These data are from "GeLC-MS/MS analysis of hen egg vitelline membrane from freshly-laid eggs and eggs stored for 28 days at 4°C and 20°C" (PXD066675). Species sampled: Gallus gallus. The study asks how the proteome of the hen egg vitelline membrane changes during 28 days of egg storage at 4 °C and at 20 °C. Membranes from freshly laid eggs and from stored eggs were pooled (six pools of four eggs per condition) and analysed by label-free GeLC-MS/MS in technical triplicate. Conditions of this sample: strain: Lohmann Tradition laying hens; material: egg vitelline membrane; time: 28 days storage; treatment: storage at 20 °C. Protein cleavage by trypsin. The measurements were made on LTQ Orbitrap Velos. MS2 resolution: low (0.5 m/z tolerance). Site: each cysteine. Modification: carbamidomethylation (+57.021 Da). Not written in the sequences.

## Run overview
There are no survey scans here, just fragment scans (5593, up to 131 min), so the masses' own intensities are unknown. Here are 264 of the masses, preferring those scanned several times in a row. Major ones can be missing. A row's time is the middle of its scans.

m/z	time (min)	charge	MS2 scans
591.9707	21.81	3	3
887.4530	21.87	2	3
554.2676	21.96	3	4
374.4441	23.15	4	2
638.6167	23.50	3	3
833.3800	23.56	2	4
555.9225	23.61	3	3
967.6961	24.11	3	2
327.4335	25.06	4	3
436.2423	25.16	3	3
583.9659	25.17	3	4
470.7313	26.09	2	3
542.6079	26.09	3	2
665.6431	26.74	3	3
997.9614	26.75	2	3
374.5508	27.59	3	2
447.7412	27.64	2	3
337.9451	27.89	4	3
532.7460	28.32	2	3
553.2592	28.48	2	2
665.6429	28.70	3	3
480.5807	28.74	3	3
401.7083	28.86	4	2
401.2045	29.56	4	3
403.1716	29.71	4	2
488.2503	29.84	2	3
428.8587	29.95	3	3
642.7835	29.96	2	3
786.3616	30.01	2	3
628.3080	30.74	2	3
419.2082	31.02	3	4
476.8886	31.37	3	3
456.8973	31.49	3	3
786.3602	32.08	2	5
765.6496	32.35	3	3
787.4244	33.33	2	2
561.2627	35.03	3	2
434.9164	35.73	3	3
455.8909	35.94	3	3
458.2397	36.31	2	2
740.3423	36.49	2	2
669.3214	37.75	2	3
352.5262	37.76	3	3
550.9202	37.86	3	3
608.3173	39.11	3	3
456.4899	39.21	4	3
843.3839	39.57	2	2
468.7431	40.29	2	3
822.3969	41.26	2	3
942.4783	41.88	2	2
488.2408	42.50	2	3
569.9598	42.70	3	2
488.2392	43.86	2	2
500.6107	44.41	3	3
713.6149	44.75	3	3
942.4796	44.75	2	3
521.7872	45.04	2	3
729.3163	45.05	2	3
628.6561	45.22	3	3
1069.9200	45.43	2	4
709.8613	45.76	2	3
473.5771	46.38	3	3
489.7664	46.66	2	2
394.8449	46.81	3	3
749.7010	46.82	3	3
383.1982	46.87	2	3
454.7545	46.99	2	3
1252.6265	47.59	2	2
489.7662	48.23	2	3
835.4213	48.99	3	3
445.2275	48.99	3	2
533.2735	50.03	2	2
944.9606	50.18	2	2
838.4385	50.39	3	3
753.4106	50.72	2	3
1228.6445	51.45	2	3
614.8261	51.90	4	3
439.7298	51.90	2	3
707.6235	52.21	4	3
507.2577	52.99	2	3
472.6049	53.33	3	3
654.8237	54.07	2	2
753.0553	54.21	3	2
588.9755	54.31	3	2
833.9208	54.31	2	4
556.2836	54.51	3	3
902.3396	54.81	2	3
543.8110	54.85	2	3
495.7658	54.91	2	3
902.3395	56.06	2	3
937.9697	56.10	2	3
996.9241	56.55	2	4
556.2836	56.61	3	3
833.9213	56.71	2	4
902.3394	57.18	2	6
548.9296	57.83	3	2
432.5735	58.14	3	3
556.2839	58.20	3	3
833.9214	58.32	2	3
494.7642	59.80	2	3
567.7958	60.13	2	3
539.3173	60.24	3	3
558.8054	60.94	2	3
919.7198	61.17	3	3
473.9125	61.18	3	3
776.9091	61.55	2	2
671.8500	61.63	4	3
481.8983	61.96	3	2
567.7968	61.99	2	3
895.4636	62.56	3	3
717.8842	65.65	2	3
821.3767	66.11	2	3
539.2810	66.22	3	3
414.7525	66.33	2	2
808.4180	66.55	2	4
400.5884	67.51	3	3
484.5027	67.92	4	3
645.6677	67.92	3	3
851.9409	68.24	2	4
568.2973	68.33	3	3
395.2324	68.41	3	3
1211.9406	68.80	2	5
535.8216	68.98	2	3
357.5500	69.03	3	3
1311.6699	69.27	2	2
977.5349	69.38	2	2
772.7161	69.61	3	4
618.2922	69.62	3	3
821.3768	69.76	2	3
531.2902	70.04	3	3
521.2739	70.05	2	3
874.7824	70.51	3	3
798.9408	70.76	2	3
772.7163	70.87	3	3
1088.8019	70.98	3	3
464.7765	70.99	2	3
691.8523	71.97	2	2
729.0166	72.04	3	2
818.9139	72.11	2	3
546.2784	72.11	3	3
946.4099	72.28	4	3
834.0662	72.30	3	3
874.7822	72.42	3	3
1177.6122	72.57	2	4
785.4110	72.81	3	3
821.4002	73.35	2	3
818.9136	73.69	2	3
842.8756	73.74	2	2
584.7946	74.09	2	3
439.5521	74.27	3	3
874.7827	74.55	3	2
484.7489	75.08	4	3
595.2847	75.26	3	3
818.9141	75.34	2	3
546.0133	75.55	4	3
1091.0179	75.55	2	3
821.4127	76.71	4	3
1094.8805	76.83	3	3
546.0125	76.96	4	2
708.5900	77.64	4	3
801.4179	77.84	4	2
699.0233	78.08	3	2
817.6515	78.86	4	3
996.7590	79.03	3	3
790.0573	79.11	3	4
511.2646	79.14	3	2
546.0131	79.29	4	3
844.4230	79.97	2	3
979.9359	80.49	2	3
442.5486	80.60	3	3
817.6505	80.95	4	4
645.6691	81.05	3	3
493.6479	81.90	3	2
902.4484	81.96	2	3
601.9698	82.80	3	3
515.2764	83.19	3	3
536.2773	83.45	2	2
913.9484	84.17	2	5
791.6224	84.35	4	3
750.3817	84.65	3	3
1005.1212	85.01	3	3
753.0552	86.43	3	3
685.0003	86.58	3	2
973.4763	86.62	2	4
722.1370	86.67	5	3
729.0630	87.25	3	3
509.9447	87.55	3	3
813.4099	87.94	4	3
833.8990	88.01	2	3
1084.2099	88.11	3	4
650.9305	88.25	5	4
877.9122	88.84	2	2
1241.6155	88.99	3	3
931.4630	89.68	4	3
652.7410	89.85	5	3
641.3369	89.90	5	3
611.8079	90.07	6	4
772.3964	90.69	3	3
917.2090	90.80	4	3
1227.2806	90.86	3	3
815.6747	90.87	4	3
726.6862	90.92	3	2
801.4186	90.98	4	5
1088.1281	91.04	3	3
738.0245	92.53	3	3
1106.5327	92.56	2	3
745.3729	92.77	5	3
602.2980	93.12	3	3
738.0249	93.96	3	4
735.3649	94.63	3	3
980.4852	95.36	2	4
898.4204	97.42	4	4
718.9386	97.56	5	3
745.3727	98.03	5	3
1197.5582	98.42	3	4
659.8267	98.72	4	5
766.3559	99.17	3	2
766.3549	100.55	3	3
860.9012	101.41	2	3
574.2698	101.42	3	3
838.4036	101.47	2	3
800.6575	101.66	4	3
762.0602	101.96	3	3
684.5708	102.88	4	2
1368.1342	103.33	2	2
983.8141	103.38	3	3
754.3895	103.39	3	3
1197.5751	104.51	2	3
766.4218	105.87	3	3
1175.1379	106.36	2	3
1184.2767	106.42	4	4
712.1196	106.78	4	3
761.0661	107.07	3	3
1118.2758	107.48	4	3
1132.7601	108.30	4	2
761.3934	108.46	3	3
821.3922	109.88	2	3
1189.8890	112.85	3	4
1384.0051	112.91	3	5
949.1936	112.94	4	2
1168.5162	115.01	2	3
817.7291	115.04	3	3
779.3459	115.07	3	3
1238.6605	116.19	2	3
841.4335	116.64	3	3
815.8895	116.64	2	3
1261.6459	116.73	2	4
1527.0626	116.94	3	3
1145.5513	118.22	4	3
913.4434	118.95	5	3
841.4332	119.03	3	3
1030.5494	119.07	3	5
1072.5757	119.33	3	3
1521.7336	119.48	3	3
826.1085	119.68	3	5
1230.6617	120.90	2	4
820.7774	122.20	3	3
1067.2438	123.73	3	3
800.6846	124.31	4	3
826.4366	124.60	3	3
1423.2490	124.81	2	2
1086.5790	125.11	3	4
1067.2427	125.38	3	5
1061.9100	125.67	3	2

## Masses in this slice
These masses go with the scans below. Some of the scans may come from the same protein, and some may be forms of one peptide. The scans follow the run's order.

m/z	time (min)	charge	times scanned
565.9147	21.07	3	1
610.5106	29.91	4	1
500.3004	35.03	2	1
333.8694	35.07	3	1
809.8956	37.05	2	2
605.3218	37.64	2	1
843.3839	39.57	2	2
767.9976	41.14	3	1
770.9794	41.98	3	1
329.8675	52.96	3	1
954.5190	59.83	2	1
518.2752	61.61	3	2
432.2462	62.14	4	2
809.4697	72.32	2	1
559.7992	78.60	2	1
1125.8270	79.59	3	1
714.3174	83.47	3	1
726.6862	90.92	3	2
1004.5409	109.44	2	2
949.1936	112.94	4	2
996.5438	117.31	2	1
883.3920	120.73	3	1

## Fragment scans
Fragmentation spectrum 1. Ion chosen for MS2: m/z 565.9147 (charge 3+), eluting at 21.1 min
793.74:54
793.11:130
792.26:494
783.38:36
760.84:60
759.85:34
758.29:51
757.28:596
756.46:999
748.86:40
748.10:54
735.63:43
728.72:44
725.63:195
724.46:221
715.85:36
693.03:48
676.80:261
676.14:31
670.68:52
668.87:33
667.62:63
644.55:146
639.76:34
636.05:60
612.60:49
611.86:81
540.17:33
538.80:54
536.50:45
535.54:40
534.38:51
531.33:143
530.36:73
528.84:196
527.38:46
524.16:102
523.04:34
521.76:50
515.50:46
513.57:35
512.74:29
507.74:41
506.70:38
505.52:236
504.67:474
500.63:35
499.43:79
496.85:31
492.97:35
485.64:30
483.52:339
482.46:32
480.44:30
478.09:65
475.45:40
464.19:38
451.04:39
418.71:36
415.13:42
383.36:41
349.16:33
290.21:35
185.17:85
Marked peaks: 185.17 [b2]; 504.67 [y11^3+]; 611.86 [y9^2+]; 756.46 [y11^2+]; 792.26 [y12^2+]
Candidates:
1) LACEEEHMKM[Oxidation]M[Oxidation]VR (doubtful)
2) LACEEEHM[Oxidation]KM[Oxidation]MVR (doubtful)
3) LACEEEHM[Oxidation]KMM[Oxidation]VR (doubtful)

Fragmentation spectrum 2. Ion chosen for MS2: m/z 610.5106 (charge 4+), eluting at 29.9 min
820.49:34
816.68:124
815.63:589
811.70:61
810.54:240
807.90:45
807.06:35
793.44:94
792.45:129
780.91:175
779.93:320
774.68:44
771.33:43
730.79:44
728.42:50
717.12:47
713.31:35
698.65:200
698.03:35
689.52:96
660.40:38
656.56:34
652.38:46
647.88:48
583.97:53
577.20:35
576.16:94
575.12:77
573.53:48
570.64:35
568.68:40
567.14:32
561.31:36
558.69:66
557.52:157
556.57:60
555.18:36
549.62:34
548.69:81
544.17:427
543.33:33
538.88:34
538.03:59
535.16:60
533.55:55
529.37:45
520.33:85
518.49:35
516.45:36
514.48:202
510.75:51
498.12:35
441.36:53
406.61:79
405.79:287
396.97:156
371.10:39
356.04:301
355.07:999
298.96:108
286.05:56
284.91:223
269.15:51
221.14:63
Marked peaks: 405.79 [y8^2+]; 520.33 [b12^3+]; 544.17 [b13^3+]; 689.52 [b11-H2O^2+]; 698.65 [b11^2+]; 713.31 [y7]; 779.93 [b12^2+]; 792.45 [y8-H2O]; 810.54 [y8]; 811.70 [y8 isotope]; 815.63 [b13^2+]
Candidates:
1) KECHCTYEGETYAPGTSFSSK (confident)

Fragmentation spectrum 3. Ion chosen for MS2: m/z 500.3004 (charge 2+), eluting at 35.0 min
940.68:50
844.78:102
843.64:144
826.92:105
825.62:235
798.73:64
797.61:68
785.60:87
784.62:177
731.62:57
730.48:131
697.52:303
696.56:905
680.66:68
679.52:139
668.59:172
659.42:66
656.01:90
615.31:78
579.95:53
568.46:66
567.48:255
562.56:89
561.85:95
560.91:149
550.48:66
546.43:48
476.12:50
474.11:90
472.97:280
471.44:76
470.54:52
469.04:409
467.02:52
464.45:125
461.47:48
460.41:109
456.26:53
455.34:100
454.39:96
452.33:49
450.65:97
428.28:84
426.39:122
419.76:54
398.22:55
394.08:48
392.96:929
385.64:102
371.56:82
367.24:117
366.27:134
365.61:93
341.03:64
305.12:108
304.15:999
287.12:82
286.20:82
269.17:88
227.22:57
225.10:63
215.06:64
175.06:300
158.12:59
Marked peaks: 158.12 [y1-NH3]; 175.06 [y1]; 286.20 [y2-H2O]; 304.15 [y2]; 454.39 [b4]; 546.43 [y4]; 550.48 [b5-NH3]; 567.48 [b5]; 568.46 [b5 isotope]; 659.42 [y5]; 679.52 [b6-NH3]; 680.66 [b6-NH3 isotope]; 696.56 [b6]; 697.52 [b6 isotope]; 730.48 [y6]; 731.62 [y6 isotope]; 797.61 [a7]; 825.62 [b7]; 843.64 [y7]
Candidates:
1) RLALLEER (confident)

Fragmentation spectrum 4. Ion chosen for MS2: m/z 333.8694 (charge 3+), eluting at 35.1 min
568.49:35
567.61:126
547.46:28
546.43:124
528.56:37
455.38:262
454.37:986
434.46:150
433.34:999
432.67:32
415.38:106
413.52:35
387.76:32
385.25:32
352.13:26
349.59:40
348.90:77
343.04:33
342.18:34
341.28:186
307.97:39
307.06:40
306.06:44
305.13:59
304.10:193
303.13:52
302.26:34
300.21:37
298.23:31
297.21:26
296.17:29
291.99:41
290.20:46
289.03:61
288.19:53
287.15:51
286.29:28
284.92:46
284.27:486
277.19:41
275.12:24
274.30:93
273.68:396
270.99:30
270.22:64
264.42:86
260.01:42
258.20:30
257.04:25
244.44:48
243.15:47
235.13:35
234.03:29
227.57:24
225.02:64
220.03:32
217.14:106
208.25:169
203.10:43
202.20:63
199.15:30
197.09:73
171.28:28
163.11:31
Same neutral mass as scan 3, at another charge and at about the same time. Shared peaks include scan 3's b4, b5, y2 and y4.
Marked peaks: 217.14 [y3^2+]; 270.22 [b2]; 273.68 [y4^2+]; 284.27 [b5^2+]; 304.10 [y2]; 341.28 [b3]; 415.38 [y3-H2O]; 433.34 [y3]; 434.46 [y3 isotope]; 454.37 [b4]; 455.38 [b4 isotope]; 546.43 [y4]; 547.46 [y4 isotope]; 567.61 [b5]; 568.49 [b5 isotope]
Candidates:
1) RLALLEER (confident)

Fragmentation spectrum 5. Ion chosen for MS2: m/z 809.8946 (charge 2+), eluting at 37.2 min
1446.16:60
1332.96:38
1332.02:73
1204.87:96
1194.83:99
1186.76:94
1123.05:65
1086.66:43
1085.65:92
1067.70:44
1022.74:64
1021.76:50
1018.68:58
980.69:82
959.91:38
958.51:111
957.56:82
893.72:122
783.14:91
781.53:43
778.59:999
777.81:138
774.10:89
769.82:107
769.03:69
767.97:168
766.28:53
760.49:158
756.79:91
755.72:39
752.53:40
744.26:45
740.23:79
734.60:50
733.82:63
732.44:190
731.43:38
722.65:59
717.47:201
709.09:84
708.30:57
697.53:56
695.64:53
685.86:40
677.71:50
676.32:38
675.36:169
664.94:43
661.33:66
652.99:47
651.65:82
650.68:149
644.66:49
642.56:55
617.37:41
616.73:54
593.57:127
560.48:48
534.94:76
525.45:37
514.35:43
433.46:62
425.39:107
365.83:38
Marked peaks: 425.39 [y3]; 433.46 [b4]; 593.57 [y5]; 644.66 [b6-H2O]; 650.68 [y6]; 651.65 [y6 isotope]; 675.36 [y11^2+]; 760.49 [y13^2+]; 957.56 [y8]; 1067.70 [y9-H2O]; 1085.65 [y9]; 1086.66 [y9 isotope]; 1186.76 [y10]; 1194.83 [b11]
Candidates:
1) VGLYTQCM[Oxidation]GPAHLR (confident)

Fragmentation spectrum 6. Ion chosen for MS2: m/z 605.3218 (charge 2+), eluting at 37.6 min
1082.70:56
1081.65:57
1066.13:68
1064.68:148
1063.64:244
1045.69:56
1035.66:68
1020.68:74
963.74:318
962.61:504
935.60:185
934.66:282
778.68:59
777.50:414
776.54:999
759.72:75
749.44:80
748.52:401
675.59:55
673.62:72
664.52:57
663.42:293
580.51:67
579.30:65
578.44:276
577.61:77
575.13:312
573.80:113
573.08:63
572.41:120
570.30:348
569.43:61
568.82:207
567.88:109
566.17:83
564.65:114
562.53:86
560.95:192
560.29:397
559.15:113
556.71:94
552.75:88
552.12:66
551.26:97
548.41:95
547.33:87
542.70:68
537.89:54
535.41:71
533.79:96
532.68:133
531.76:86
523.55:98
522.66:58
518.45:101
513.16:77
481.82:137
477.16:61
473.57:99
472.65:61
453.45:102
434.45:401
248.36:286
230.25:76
Marked peaks: 230.25 [y2-H2O]; 248.36 [y2]; 434.45 [y3]; 481.82 [b9^2+]; 518.45 [y10-H2O^2+ or b5-NH3]; 535.41 [b5]; 547.33 [y4]; 578.44 [a6]; 663.42 [b7]; 664.52 [b7 isotope]; 675.59 [y6]; 776.54 [b8]; 777.50 [b8 isotope]; 962.61 [b9]; 963.74 [b9 isotope]; 1045.69 [b10-H2O]; 1063.64 [b10]; 1064.68 [b10 isotope]
Candidates:
1) RFGSSAGLWTK (confident)

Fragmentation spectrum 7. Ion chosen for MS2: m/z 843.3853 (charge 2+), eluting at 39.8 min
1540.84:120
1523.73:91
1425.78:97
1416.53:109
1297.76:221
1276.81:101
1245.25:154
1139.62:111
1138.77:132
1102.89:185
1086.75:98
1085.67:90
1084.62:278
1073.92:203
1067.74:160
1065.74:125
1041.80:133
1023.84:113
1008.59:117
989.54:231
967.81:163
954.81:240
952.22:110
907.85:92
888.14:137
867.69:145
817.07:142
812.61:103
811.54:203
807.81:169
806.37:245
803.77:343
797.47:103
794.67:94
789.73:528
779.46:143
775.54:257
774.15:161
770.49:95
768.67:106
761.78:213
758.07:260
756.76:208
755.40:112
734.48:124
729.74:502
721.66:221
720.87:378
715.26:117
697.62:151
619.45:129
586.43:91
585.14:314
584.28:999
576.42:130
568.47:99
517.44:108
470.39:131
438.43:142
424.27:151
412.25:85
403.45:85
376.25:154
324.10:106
Marked peaks: 424.27 [y3]; 576.42 [a5]; 584.28 [y4]; 585.14 [y4 isotope]; 586.43 [b5-H2O]; 697.62 [y5]; 715.26 [b6-NH3]; 729.74 [y12^2+]; 867.69 [y7]; 954.81 [y8]; 989.54 [b9]; 1084.62 [b10-H2O]; 1085.67 [b10-H2O isotope]; 1297.76 [y11]; 1425.78 [b12]
Candidates:
1) VECNTQSGLICYNK (confident)

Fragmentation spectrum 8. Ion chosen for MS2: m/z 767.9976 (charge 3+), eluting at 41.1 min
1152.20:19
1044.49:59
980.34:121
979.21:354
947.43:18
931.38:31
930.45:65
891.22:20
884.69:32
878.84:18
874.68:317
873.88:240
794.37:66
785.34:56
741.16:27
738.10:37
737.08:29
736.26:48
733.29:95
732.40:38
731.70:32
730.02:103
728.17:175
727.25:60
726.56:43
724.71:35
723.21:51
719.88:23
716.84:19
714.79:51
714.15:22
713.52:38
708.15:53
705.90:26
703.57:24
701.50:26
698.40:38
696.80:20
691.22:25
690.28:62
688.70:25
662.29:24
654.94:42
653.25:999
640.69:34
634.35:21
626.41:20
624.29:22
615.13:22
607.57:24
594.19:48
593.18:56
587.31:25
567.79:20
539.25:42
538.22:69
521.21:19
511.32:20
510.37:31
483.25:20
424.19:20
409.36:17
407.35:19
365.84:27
Marked peaks: 538.22 [b5-H2O]; 653.25 [y16^3+]; 730.02 [y12^2+]; 733.29 [y6-NH3]; 873.88 [y14^2+]; 930.45 [y15^2+]; 979.21 [y16^2+]
Candidates:
1) ESEPICQCLSGYQGEKCEK (fairly confident)

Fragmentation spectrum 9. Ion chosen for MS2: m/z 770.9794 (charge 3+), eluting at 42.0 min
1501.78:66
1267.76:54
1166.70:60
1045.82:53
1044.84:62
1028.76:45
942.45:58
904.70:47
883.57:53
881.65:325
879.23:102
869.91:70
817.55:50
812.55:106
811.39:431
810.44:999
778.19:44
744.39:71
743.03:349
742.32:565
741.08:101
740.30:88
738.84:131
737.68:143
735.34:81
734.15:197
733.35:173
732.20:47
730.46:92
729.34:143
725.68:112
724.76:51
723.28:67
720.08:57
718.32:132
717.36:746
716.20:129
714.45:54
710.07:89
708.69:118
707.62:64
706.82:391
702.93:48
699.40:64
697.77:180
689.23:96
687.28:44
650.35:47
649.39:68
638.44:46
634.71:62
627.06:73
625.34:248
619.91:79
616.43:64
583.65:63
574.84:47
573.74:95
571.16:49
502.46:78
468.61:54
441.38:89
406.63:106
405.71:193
Against scan 2, the neutral mass is about 128.10 Da lighter. Shared peaks include scan 2's y8 and y8^2+. Moved by the same mass, divided by the ion's charge: scan 2's b12^2+ to 716.20 (b11^2+ here).
Marked peaks: 405.71 [y8^2+]; 441.38 [y9^2+]; 573.74 [y11^2+]; 583.65 [b9^2+]; 625.34 [b10-H2O^2+]; 706.82 [b11-H2O^2+]; 716.20 [b11^2+]; 742.32 [b12-H2O^2+]; 810.44 [y8]; 811.39 [y8 isotope]; 869.91 [b15-H2O^2+]; 879.23 [b15^2+]; 881.65 [y9]
Candidates:
1) ECHCTYEGETYAPGTSFSSK (fairly confident)

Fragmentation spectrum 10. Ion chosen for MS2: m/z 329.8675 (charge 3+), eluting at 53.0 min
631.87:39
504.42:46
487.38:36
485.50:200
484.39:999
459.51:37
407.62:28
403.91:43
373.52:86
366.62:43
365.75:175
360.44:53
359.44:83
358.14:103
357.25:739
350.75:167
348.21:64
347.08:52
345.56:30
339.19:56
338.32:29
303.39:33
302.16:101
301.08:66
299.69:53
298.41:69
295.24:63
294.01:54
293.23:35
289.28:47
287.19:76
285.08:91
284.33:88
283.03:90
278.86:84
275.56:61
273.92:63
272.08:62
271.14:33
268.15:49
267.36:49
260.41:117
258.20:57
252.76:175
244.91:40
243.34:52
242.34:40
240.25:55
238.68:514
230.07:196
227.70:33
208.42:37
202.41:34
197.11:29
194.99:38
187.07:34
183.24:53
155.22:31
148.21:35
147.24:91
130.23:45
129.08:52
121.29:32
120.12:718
Marked peaks: none
Candidates: no reliable match

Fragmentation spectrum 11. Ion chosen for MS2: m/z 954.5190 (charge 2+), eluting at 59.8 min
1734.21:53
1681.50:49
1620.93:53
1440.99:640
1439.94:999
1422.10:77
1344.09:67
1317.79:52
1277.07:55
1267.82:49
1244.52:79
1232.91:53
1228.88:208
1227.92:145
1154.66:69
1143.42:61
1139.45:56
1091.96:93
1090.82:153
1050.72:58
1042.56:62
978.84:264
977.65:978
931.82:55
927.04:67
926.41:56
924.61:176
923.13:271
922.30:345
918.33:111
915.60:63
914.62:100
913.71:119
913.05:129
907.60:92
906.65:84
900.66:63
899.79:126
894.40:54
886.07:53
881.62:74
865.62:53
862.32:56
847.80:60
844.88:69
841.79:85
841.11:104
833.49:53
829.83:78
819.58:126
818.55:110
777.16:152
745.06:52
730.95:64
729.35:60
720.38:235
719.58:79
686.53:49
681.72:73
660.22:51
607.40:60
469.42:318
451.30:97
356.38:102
Marked peaks: 356.38 [b3]; 451.30 [b4-H2O]; 469.42 [b4]; 720.38 [y12^2+]; 777.16 [y13^2+]; 818.55 [b7]; 841.11 [y14^2+]; 913.71 [b8-H2O]; 977.65 [y8]; 978.84 [y8 isotope]; 1090.82 [y9]; 1091.96 [y9 isotope]; 1227.92 [y10]; 1439.94 [y12]; 1440.99 [y12 isotope]; 1620.93 [b14]
Candidates:
1) LNKIPDHIPQYTAELR (confident)

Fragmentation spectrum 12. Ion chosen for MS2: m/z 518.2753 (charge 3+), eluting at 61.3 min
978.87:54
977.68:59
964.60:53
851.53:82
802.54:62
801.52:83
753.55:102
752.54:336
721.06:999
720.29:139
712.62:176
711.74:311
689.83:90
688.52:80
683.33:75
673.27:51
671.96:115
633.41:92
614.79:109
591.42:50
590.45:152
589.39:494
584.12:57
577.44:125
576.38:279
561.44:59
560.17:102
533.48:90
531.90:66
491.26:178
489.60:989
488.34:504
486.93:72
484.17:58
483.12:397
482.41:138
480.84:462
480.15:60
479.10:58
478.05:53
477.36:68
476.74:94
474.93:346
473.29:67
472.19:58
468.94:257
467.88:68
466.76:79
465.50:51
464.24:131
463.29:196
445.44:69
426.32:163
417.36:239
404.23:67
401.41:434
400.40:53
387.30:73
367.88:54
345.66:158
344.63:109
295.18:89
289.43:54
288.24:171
Compared with scan 11, this peptide measures about 355.22 Da lighter. The peaks in common include scan 11's y8 and y12^2+. Moved by the same mass: scan 11's b7 to 463.29 (b4 here).
Marked peaks: 288.24 [y2]; 295.18 [y5^2+]; 401.41 [b7^2+]; 417.36 [y3]; 463.29 [b4]; 483.12 [b8^2+]; 488.34 [y4]; 489.60 [y8^2+]; 533.48 [b9^2+]; 576.38 [b5]; 577.44 [b5 isotope]; 589.39 [y5]; 590.45 [y5 isotope]; 614.79 [y10^2+]; 633.41 [b11^2+]; 671.96 [y11^2+]; 673.27 [b6]; 689.83 [b12^2+]; 720.29 [y12^2+]; 752.54 [y6]; 753.55 [y6 isotope]; 801.52 [b7]; 964.60 [b8]; 977.68 [y8]
Candidates:
1) IPDHIPQYTAELR (confident)

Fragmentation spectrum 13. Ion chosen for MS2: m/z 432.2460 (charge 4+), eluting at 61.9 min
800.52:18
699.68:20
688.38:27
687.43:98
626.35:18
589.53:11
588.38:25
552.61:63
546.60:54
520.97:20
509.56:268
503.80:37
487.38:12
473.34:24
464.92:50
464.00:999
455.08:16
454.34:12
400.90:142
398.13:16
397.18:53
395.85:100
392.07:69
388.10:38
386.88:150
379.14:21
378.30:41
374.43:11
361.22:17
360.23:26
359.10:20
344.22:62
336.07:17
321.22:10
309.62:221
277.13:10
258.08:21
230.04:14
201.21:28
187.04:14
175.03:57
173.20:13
Marked peaks: 175.03 [y1]; 201.21 [b2]; 309.62 [y8^3+]; 344.22 [b6^2+]; 360.23 [y3]; 400.90 [b7^2+]; 464.00 [y8^2+]; 473.34 [y4]; 509.56 [y13^3+]; 588.38 [y5]; 589.53 [y5 isotope]; 687.43 [b6]; 688.38 [b6 isotope]; 800.52 [b7]
Candidates:
1) AEKFPNIPLKDLGQR (confident)

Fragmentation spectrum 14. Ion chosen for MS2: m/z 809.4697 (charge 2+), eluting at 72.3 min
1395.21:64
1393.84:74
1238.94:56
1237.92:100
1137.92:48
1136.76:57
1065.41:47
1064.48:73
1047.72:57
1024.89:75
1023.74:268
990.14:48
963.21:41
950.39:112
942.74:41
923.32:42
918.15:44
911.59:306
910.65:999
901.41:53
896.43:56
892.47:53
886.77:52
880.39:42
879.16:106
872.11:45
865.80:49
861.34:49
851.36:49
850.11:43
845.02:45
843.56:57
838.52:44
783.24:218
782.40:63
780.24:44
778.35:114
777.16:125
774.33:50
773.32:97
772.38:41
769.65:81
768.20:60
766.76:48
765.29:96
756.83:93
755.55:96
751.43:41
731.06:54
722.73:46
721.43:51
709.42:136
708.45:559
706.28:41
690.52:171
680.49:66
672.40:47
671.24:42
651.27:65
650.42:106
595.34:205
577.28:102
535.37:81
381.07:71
Marked peaks: 381.07 [b4]; 577.28 [b6-H2O]; 595.34 [b6]; 690.52 [b7-H2O]; 708.45 [b7]; 709.42 [b7 isotope]; 892.47 [y8-H2O]; 910.65 [y8]; 911.59 [y8 isotope]; 1023.74 [y9]; 1024.89 [y9 isotope]; 1136.76 [y10]; 1137.92 [y10 isotope]; 1237.92 [y11]; 1238.94 [y11 isotope]; 1393.84 [y13]
Candidates:
1) SHGVTIIPPLQNTLK (fairly confident)

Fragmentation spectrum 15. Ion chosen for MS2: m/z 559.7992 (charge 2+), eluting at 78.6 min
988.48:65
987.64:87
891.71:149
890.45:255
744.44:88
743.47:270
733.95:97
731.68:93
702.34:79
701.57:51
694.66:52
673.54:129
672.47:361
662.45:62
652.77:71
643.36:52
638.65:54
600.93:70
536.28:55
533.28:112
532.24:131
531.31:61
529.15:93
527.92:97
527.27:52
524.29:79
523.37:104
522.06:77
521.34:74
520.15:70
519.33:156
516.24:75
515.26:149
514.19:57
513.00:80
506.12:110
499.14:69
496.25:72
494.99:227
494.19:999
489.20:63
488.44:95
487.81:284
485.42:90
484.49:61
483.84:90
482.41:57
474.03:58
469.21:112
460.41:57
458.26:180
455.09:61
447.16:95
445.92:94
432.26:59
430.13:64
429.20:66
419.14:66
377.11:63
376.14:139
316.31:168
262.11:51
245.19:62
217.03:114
Marked peaks: 245.19 [y2-NH3]; 262.11 [y2]; 376.14 [b3]; 419.14 [a4]; 429.20 [b4-H2O]; 445.92 [y8^2+]; 447.16 [b4]; 458.26 [y4]; 485.42 [y9-H2O^2+]; 494.19 [y9^2+]; 532.24 [a5]; 643.36 [b6-H2O]; 672.47 [y6]; 673.54 [y6 isotope]; 743.47 [y7]; 744.44 [y7 isotope]; 890.45 [y8]; 987.64 [y9]; 988.48 [y9 isotope]
Candidates:
1) MPFALTPVDK (confident)

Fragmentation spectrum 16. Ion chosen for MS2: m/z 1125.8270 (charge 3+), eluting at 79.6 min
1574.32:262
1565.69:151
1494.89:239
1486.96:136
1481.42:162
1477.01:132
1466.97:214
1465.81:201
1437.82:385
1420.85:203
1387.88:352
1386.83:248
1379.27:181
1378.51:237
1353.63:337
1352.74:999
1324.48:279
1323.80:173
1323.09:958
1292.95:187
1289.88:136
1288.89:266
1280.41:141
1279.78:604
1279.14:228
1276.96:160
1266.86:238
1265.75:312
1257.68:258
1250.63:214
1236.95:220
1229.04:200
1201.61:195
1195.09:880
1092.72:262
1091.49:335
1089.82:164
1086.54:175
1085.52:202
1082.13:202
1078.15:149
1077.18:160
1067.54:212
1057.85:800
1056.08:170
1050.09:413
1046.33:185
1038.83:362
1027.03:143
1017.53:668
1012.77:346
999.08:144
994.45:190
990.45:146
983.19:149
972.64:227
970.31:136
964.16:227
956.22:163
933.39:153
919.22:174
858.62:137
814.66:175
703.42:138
Marked peaks: 919.22 [y14^2+]; 956.22 [b16^2+]; 972.64 [b9-NH3]; 1012.77 [b17^2+]; 1017.53 [y7]; 1050.09 [y25^3+]; 1056.08 [b18^2+]; 1057.85 [y16^2+]; 1250.63 [y19^2+]; 1265.75 [y9]; 1266.86 [y9 isotope]; 1279.14 [y20^2+]; 1323.09 [y21^2+]; 1352.74 [y10]; 1353.63 [y10 isotope]; 1386.83 [y22^2+]; 1465.81 [y11]; 1466.97 [y11 isotope]; 1574.32 [y25^2+]
Candidates:
1) VECNTQSGLICYNKDQISTM[Oxidation]CYNYEIR (fairly confident)

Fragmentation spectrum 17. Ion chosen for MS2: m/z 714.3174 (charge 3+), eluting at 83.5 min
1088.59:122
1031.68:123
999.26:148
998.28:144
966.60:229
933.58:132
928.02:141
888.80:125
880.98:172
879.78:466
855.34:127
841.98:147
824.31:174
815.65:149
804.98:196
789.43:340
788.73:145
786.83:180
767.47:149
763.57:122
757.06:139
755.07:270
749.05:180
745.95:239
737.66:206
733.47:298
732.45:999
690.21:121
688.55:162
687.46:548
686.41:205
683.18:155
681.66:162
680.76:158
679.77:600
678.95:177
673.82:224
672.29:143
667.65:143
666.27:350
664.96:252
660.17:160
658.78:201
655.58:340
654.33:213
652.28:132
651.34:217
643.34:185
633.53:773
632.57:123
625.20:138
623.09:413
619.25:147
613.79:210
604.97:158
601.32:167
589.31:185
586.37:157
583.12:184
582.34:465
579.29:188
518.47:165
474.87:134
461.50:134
Marked peaks: 518.47 [y4]; 623.09 [b11-H2O^2+]; 633.53 [y5]; 655.58 [b5]; 732.45 [y6]; 733.47 [y6 isotope]; 755.07 [b13^2+]; 815.65 [b6]; 879.78 [y7]; 880.98 [y7 isotope]; 933.58 [b16^2+]; 966.60 [y8]; 998.28 [b17^2+ or y17-H2O^2+]; 1031.68 [b8]; 1088.59 [b9]
Candidates:
1) KYSFECTDGSSFVDEIEK (confident)

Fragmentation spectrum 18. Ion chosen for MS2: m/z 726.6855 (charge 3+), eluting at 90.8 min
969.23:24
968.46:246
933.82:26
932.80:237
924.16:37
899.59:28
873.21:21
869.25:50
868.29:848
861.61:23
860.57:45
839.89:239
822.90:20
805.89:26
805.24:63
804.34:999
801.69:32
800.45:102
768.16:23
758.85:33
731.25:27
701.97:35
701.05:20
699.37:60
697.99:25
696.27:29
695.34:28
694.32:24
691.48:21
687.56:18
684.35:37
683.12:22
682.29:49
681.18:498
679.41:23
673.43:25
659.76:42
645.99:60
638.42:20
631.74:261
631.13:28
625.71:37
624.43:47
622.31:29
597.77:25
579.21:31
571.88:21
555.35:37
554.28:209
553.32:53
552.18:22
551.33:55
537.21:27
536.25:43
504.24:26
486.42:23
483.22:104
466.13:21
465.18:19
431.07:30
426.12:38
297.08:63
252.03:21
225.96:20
Marked peaks: 483.22 [b5-H2O]; 553.32 [y4]; 554.28 [b6-H2O or y15-H2O^3+]; 624.43 [y5]; 631.74 [y11^2+]; 681.18 [y12^2+]; 800.45 [b8-H2O]; 804.34 [y14^2+]; 839.89 [y15^2+]; 860.57 [y7]; 861.61 [y7 isotope]; 868.29 [y16^2+]; 932.80 [y17^2+]; 968.46 [y18^2+]
Candidates:
1) ENAEGAFVVCGALHVAYNTR (confident)

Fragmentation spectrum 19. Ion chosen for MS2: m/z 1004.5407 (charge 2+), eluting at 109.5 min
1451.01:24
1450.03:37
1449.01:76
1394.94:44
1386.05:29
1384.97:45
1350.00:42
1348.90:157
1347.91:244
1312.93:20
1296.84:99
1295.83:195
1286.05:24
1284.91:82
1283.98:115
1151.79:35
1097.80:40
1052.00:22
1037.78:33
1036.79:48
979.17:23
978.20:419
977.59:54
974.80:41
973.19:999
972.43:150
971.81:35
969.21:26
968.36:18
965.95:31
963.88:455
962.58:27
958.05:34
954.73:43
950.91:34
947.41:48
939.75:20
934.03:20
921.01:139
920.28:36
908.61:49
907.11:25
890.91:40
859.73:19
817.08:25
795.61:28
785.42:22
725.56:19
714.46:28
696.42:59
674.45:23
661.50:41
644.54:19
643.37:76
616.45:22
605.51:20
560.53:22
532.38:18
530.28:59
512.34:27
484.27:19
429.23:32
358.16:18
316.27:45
Marked peaks: 429.23 [b4-H2O]; 560.53 [b5]; 643.37 [b6-H2O]; 644.54 [b6-H2O isotope]; 661.50 [b6]; 674.45 [y11^2+]; 696.42 [y5]; 795.61 [y6]; 817.08 [y14^2+]; 908.61 [y7]; 954.73 [b9-H2O]; 972.43 [b9]; 1036.79 [y8]; 1037.78 [y8 isotope]; 1151.79 [y9]; 1295.83 [b12-NH3]; 1296.84 [b12-NH3 isotope]; 1312.93 [b12]; 1347.91 [y11]; 1348.90 [y11 isotope]; 1449.01 [y12]; 1450.03 [y12 isotope]
Candidates:
1) MPFALTPVDKLVQFM[Oxidation]VR (confident)

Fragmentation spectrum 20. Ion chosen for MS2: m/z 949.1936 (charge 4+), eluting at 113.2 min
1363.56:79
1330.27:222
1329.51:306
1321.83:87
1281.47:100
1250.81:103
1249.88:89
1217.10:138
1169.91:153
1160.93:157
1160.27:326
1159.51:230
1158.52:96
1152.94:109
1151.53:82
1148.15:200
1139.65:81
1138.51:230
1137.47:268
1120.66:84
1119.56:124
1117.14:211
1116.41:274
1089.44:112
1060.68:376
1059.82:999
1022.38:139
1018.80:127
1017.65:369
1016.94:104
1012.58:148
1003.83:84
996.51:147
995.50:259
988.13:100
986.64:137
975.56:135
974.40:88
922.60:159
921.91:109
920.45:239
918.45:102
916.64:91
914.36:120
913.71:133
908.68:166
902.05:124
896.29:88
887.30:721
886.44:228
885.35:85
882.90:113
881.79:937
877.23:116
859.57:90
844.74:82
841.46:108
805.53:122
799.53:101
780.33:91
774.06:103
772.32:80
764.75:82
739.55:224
Marked peaks: 739.55 [y6 or y12^2+]; 881.79 [y15^2+]; 974.40 [b8]; 975.56 [y8]; 1016.94 [b17^2+]; 1059.82 [y18^2+]; 1137.47 [b9]; 1138.51 [b9 isotope]; 1159.51 [y20^2+ or b20^2+]; 1329.51 [y23^2+]; 1363.56 [b11]
Candidates:
1) QIECQAEDYPEISIEQVGQVVQCDVHYGLVCK (fairly confident)

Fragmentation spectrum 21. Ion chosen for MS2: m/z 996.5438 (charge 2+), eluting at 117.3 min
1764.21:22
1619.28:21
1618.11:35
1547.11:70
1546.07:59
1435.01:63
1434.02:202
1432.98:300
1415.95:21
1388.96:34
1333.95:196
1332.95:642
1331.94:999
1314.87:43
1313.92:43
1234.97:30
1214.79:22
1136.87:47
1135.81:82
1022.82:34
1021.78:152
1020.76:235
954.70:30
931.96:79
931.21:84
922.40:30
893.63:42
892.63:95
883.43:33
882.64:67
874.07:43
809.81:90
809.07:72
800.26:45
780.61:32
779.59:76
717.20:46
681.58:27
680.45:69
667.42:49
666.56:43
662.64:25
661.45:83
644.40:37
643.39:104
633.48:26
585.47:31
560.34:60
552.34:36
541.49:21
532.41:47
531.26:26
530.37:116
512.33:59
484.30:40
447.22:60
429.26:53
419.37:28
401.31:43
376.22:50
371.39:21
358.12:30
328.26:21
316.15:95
Relative to scan 19, the neutral mass is about 15.99 Da lighter. Recurring here: scan 19's b5 and b6. Shifted by that mass: scan 19's y5 to 680.45, y6 to 779.59, y7 to 892.63, y8 to 1020.76, y9 to 1135.81.
Marked peaks: 376.22 [b3]; 419.37 [a4]; 429.26 [b4-H2O]; 447.22 [b4]; 532.41 [a5]; 552.34 [y4]; 560.34 [b5]; 633.48 [a6]; 643.39 [b6-H2O]; 644.40 [b6-H2O isotope]; 661.45 [b6]; 662.64 [b6 isotope]; 666.56 [y11^2+]; 680.45 [y5]; 681.58 [y5 isotope]; 717.20 [y12^2+]; 779.59 [y6]; 780.61 [y6 isotope]; 809.07 [y14^2+]; 882.64 [y15^2+]; 892.63 [y7]; 893.63 [y7 isotope]; 931.21 [y16^2+]; 954.70 [b9-H2O]; 1020.76 [y8]; 1021.78 [y8 isotope]; 1135.81 [y9]; 1136.87 [y9 isotope]; 1234.97 [y10]; 1313.92 [y11-H2O]; 1314.87 [y11-NH3]; 1331.94 [y11]; 1332.95 [y11 isotope]; 1415.95 [y12-NH3]; 1432.98 [y12]; 1434.02 [y12 isotope]; 1546.07 [y13]; 1547.11 [y13 isotope]; 1764.21 [y15]
Candidates:
1) MPFALTPVDKLVQFMVR (confident)

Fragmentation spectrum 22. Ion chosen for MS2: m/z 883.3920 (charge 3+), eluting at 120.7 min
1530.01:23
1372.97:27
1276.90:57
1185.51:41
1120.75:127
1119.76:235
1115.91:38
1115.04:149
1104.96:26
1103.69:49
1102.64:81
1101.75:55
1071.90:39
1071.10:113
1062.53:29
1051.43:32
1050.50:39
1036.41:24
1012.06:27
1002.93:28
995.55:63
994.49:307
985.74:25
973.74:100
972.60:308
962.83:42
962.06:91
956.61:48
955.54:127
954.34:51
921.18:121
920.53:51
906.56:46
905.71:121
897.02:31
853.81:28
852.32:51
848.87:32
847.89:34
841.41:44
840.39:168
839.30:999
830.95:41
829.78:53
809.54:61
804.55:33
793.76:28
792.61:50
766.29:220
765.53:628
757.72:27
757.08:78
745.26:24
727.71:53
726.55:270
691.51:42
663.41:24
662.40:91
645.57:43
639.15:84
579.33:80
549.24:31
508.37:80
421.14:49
Marked peaks: 508.37 [y4]; 549.24 [b5]; 579.33 [y5]; 639.15 [y10^2+]; 662.40 [b6]; 663.41 [b6 isotope]; 726.55 [y6]; 727.71 [y6 isotope]; 765.53 [y13^2+]; 809.54 [b7]; 839.30 [y14^2+]; 905.71 [b15^2+]; 920.53 [y15^2+]; 955.54 [b8-NH3]; 956.61 [b8-NH3 isotope]; 962.06 [b16^2+]; 972.60 [b8]; 973.74 [b8 isotope]; 1071.10 [b18^2+]; 1102.64 [b9-NH3]; 1103.69 [b9-NH3 isotope]; 1119.76 [b9]; 1120.75 [b9 isotope]; 1276.90 [y10]; 1372.97 [b12]; 1530.01 [y13]
Candidates:
1) NFDGDIFYFPGVCNYIFASNCK (confident)

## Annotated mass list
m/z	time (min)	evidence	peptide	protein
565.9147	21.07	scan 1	LACEEEHMKM[Oxidation]M[Oxidation]VR (only a guess)	UMOD, if the peptide is right
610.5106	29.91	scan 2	KECHCTYEGETYAPGTSFSSK	MUC5ACL
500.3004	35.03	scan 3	RLALLEER	OLFML3
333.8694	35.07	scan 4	RLALLEER	OLFML3
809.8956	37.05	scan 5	VGLYTQCM[Oxidation]GPAHLR	SLIT2
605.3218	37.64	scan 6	RFGSSAGLWTK	OLFML3
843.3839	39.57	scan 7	VECNTQSGLICYNK	MUC5ACL
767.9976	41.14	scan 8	ESEPICQCLSGYQGEKCEK	SLIT2
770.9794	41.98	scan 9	ECHCTYEGETYAPGTSFSSK	MUC5ACL
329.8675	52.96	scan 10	unlabelled	-
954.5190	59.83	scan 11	LNKIPDHIPQYTAELR	SLIT2
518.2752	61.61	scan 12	IPDHIPQYTAELR	SLIT2
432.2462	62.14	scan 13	AEKFPNIPLKDLGQR	MUC5ACL
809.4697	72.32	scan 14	SHGVTIIPPLQNTLK	MUC5ACL
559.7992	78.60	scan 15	MPFALTPVDK	UMOD
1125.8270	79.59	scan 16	VECNTQSGLICYNKDQISTM[Oxidation]CYNYEIR	MUC5ACL
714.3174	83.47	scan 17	KYSFECTDGSSFVDEIEK	SLIT2
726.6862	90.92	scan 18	ENAEGAFVVCGALHVAYNTR	OLFML3
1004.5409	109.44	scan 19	MPFALTPVDKLVQFM[Oxidation]VR	UMOD
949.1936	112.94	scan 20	QIECQAEDYPEISIEQVGQVVQCDVHYGLVCK	MUC5ACL
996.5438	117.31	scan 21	MPFALTPVDKLVQFMVR	UMOD
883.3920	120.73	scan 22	NFDGDIFYFPGVCNYIFASNCK	MUC5ACL

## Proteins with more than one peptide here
- Scans 2, 7, 9, 13, 14, 16, 20 and 22: 8 peptides of VWFD domain-containing protein (MUC5ACL, A0A8V0ZNE4). These scans cover residues 56-70, 93-114, 396-416, 1411-1452 and 1946-1977 of its 2139 residues.
- Scans 3, 4, 6 and 18: 3 peptides of Olfactomedin-like protein 3 (OLFML3, Q25C36). These scans cover residues 31-38, 148-158 and 306-325 of its 392 residues.
- Scans 5, 8, 11, 12 and 17: 5 peptides of Slit homolog 2 protein (SLIT2, A0A8V0Y6V4). These scans cover residues 229-242, 519-534, 1144-1162 and 1505-1522 of its 1533 residues.
- Scans 15, 19 and 21: 2 peptides of Uromodulin (UMOD, A0A8V0ZX78). These scans cover residues 194-210 of its 419 residues. Scan 1 may belong here too.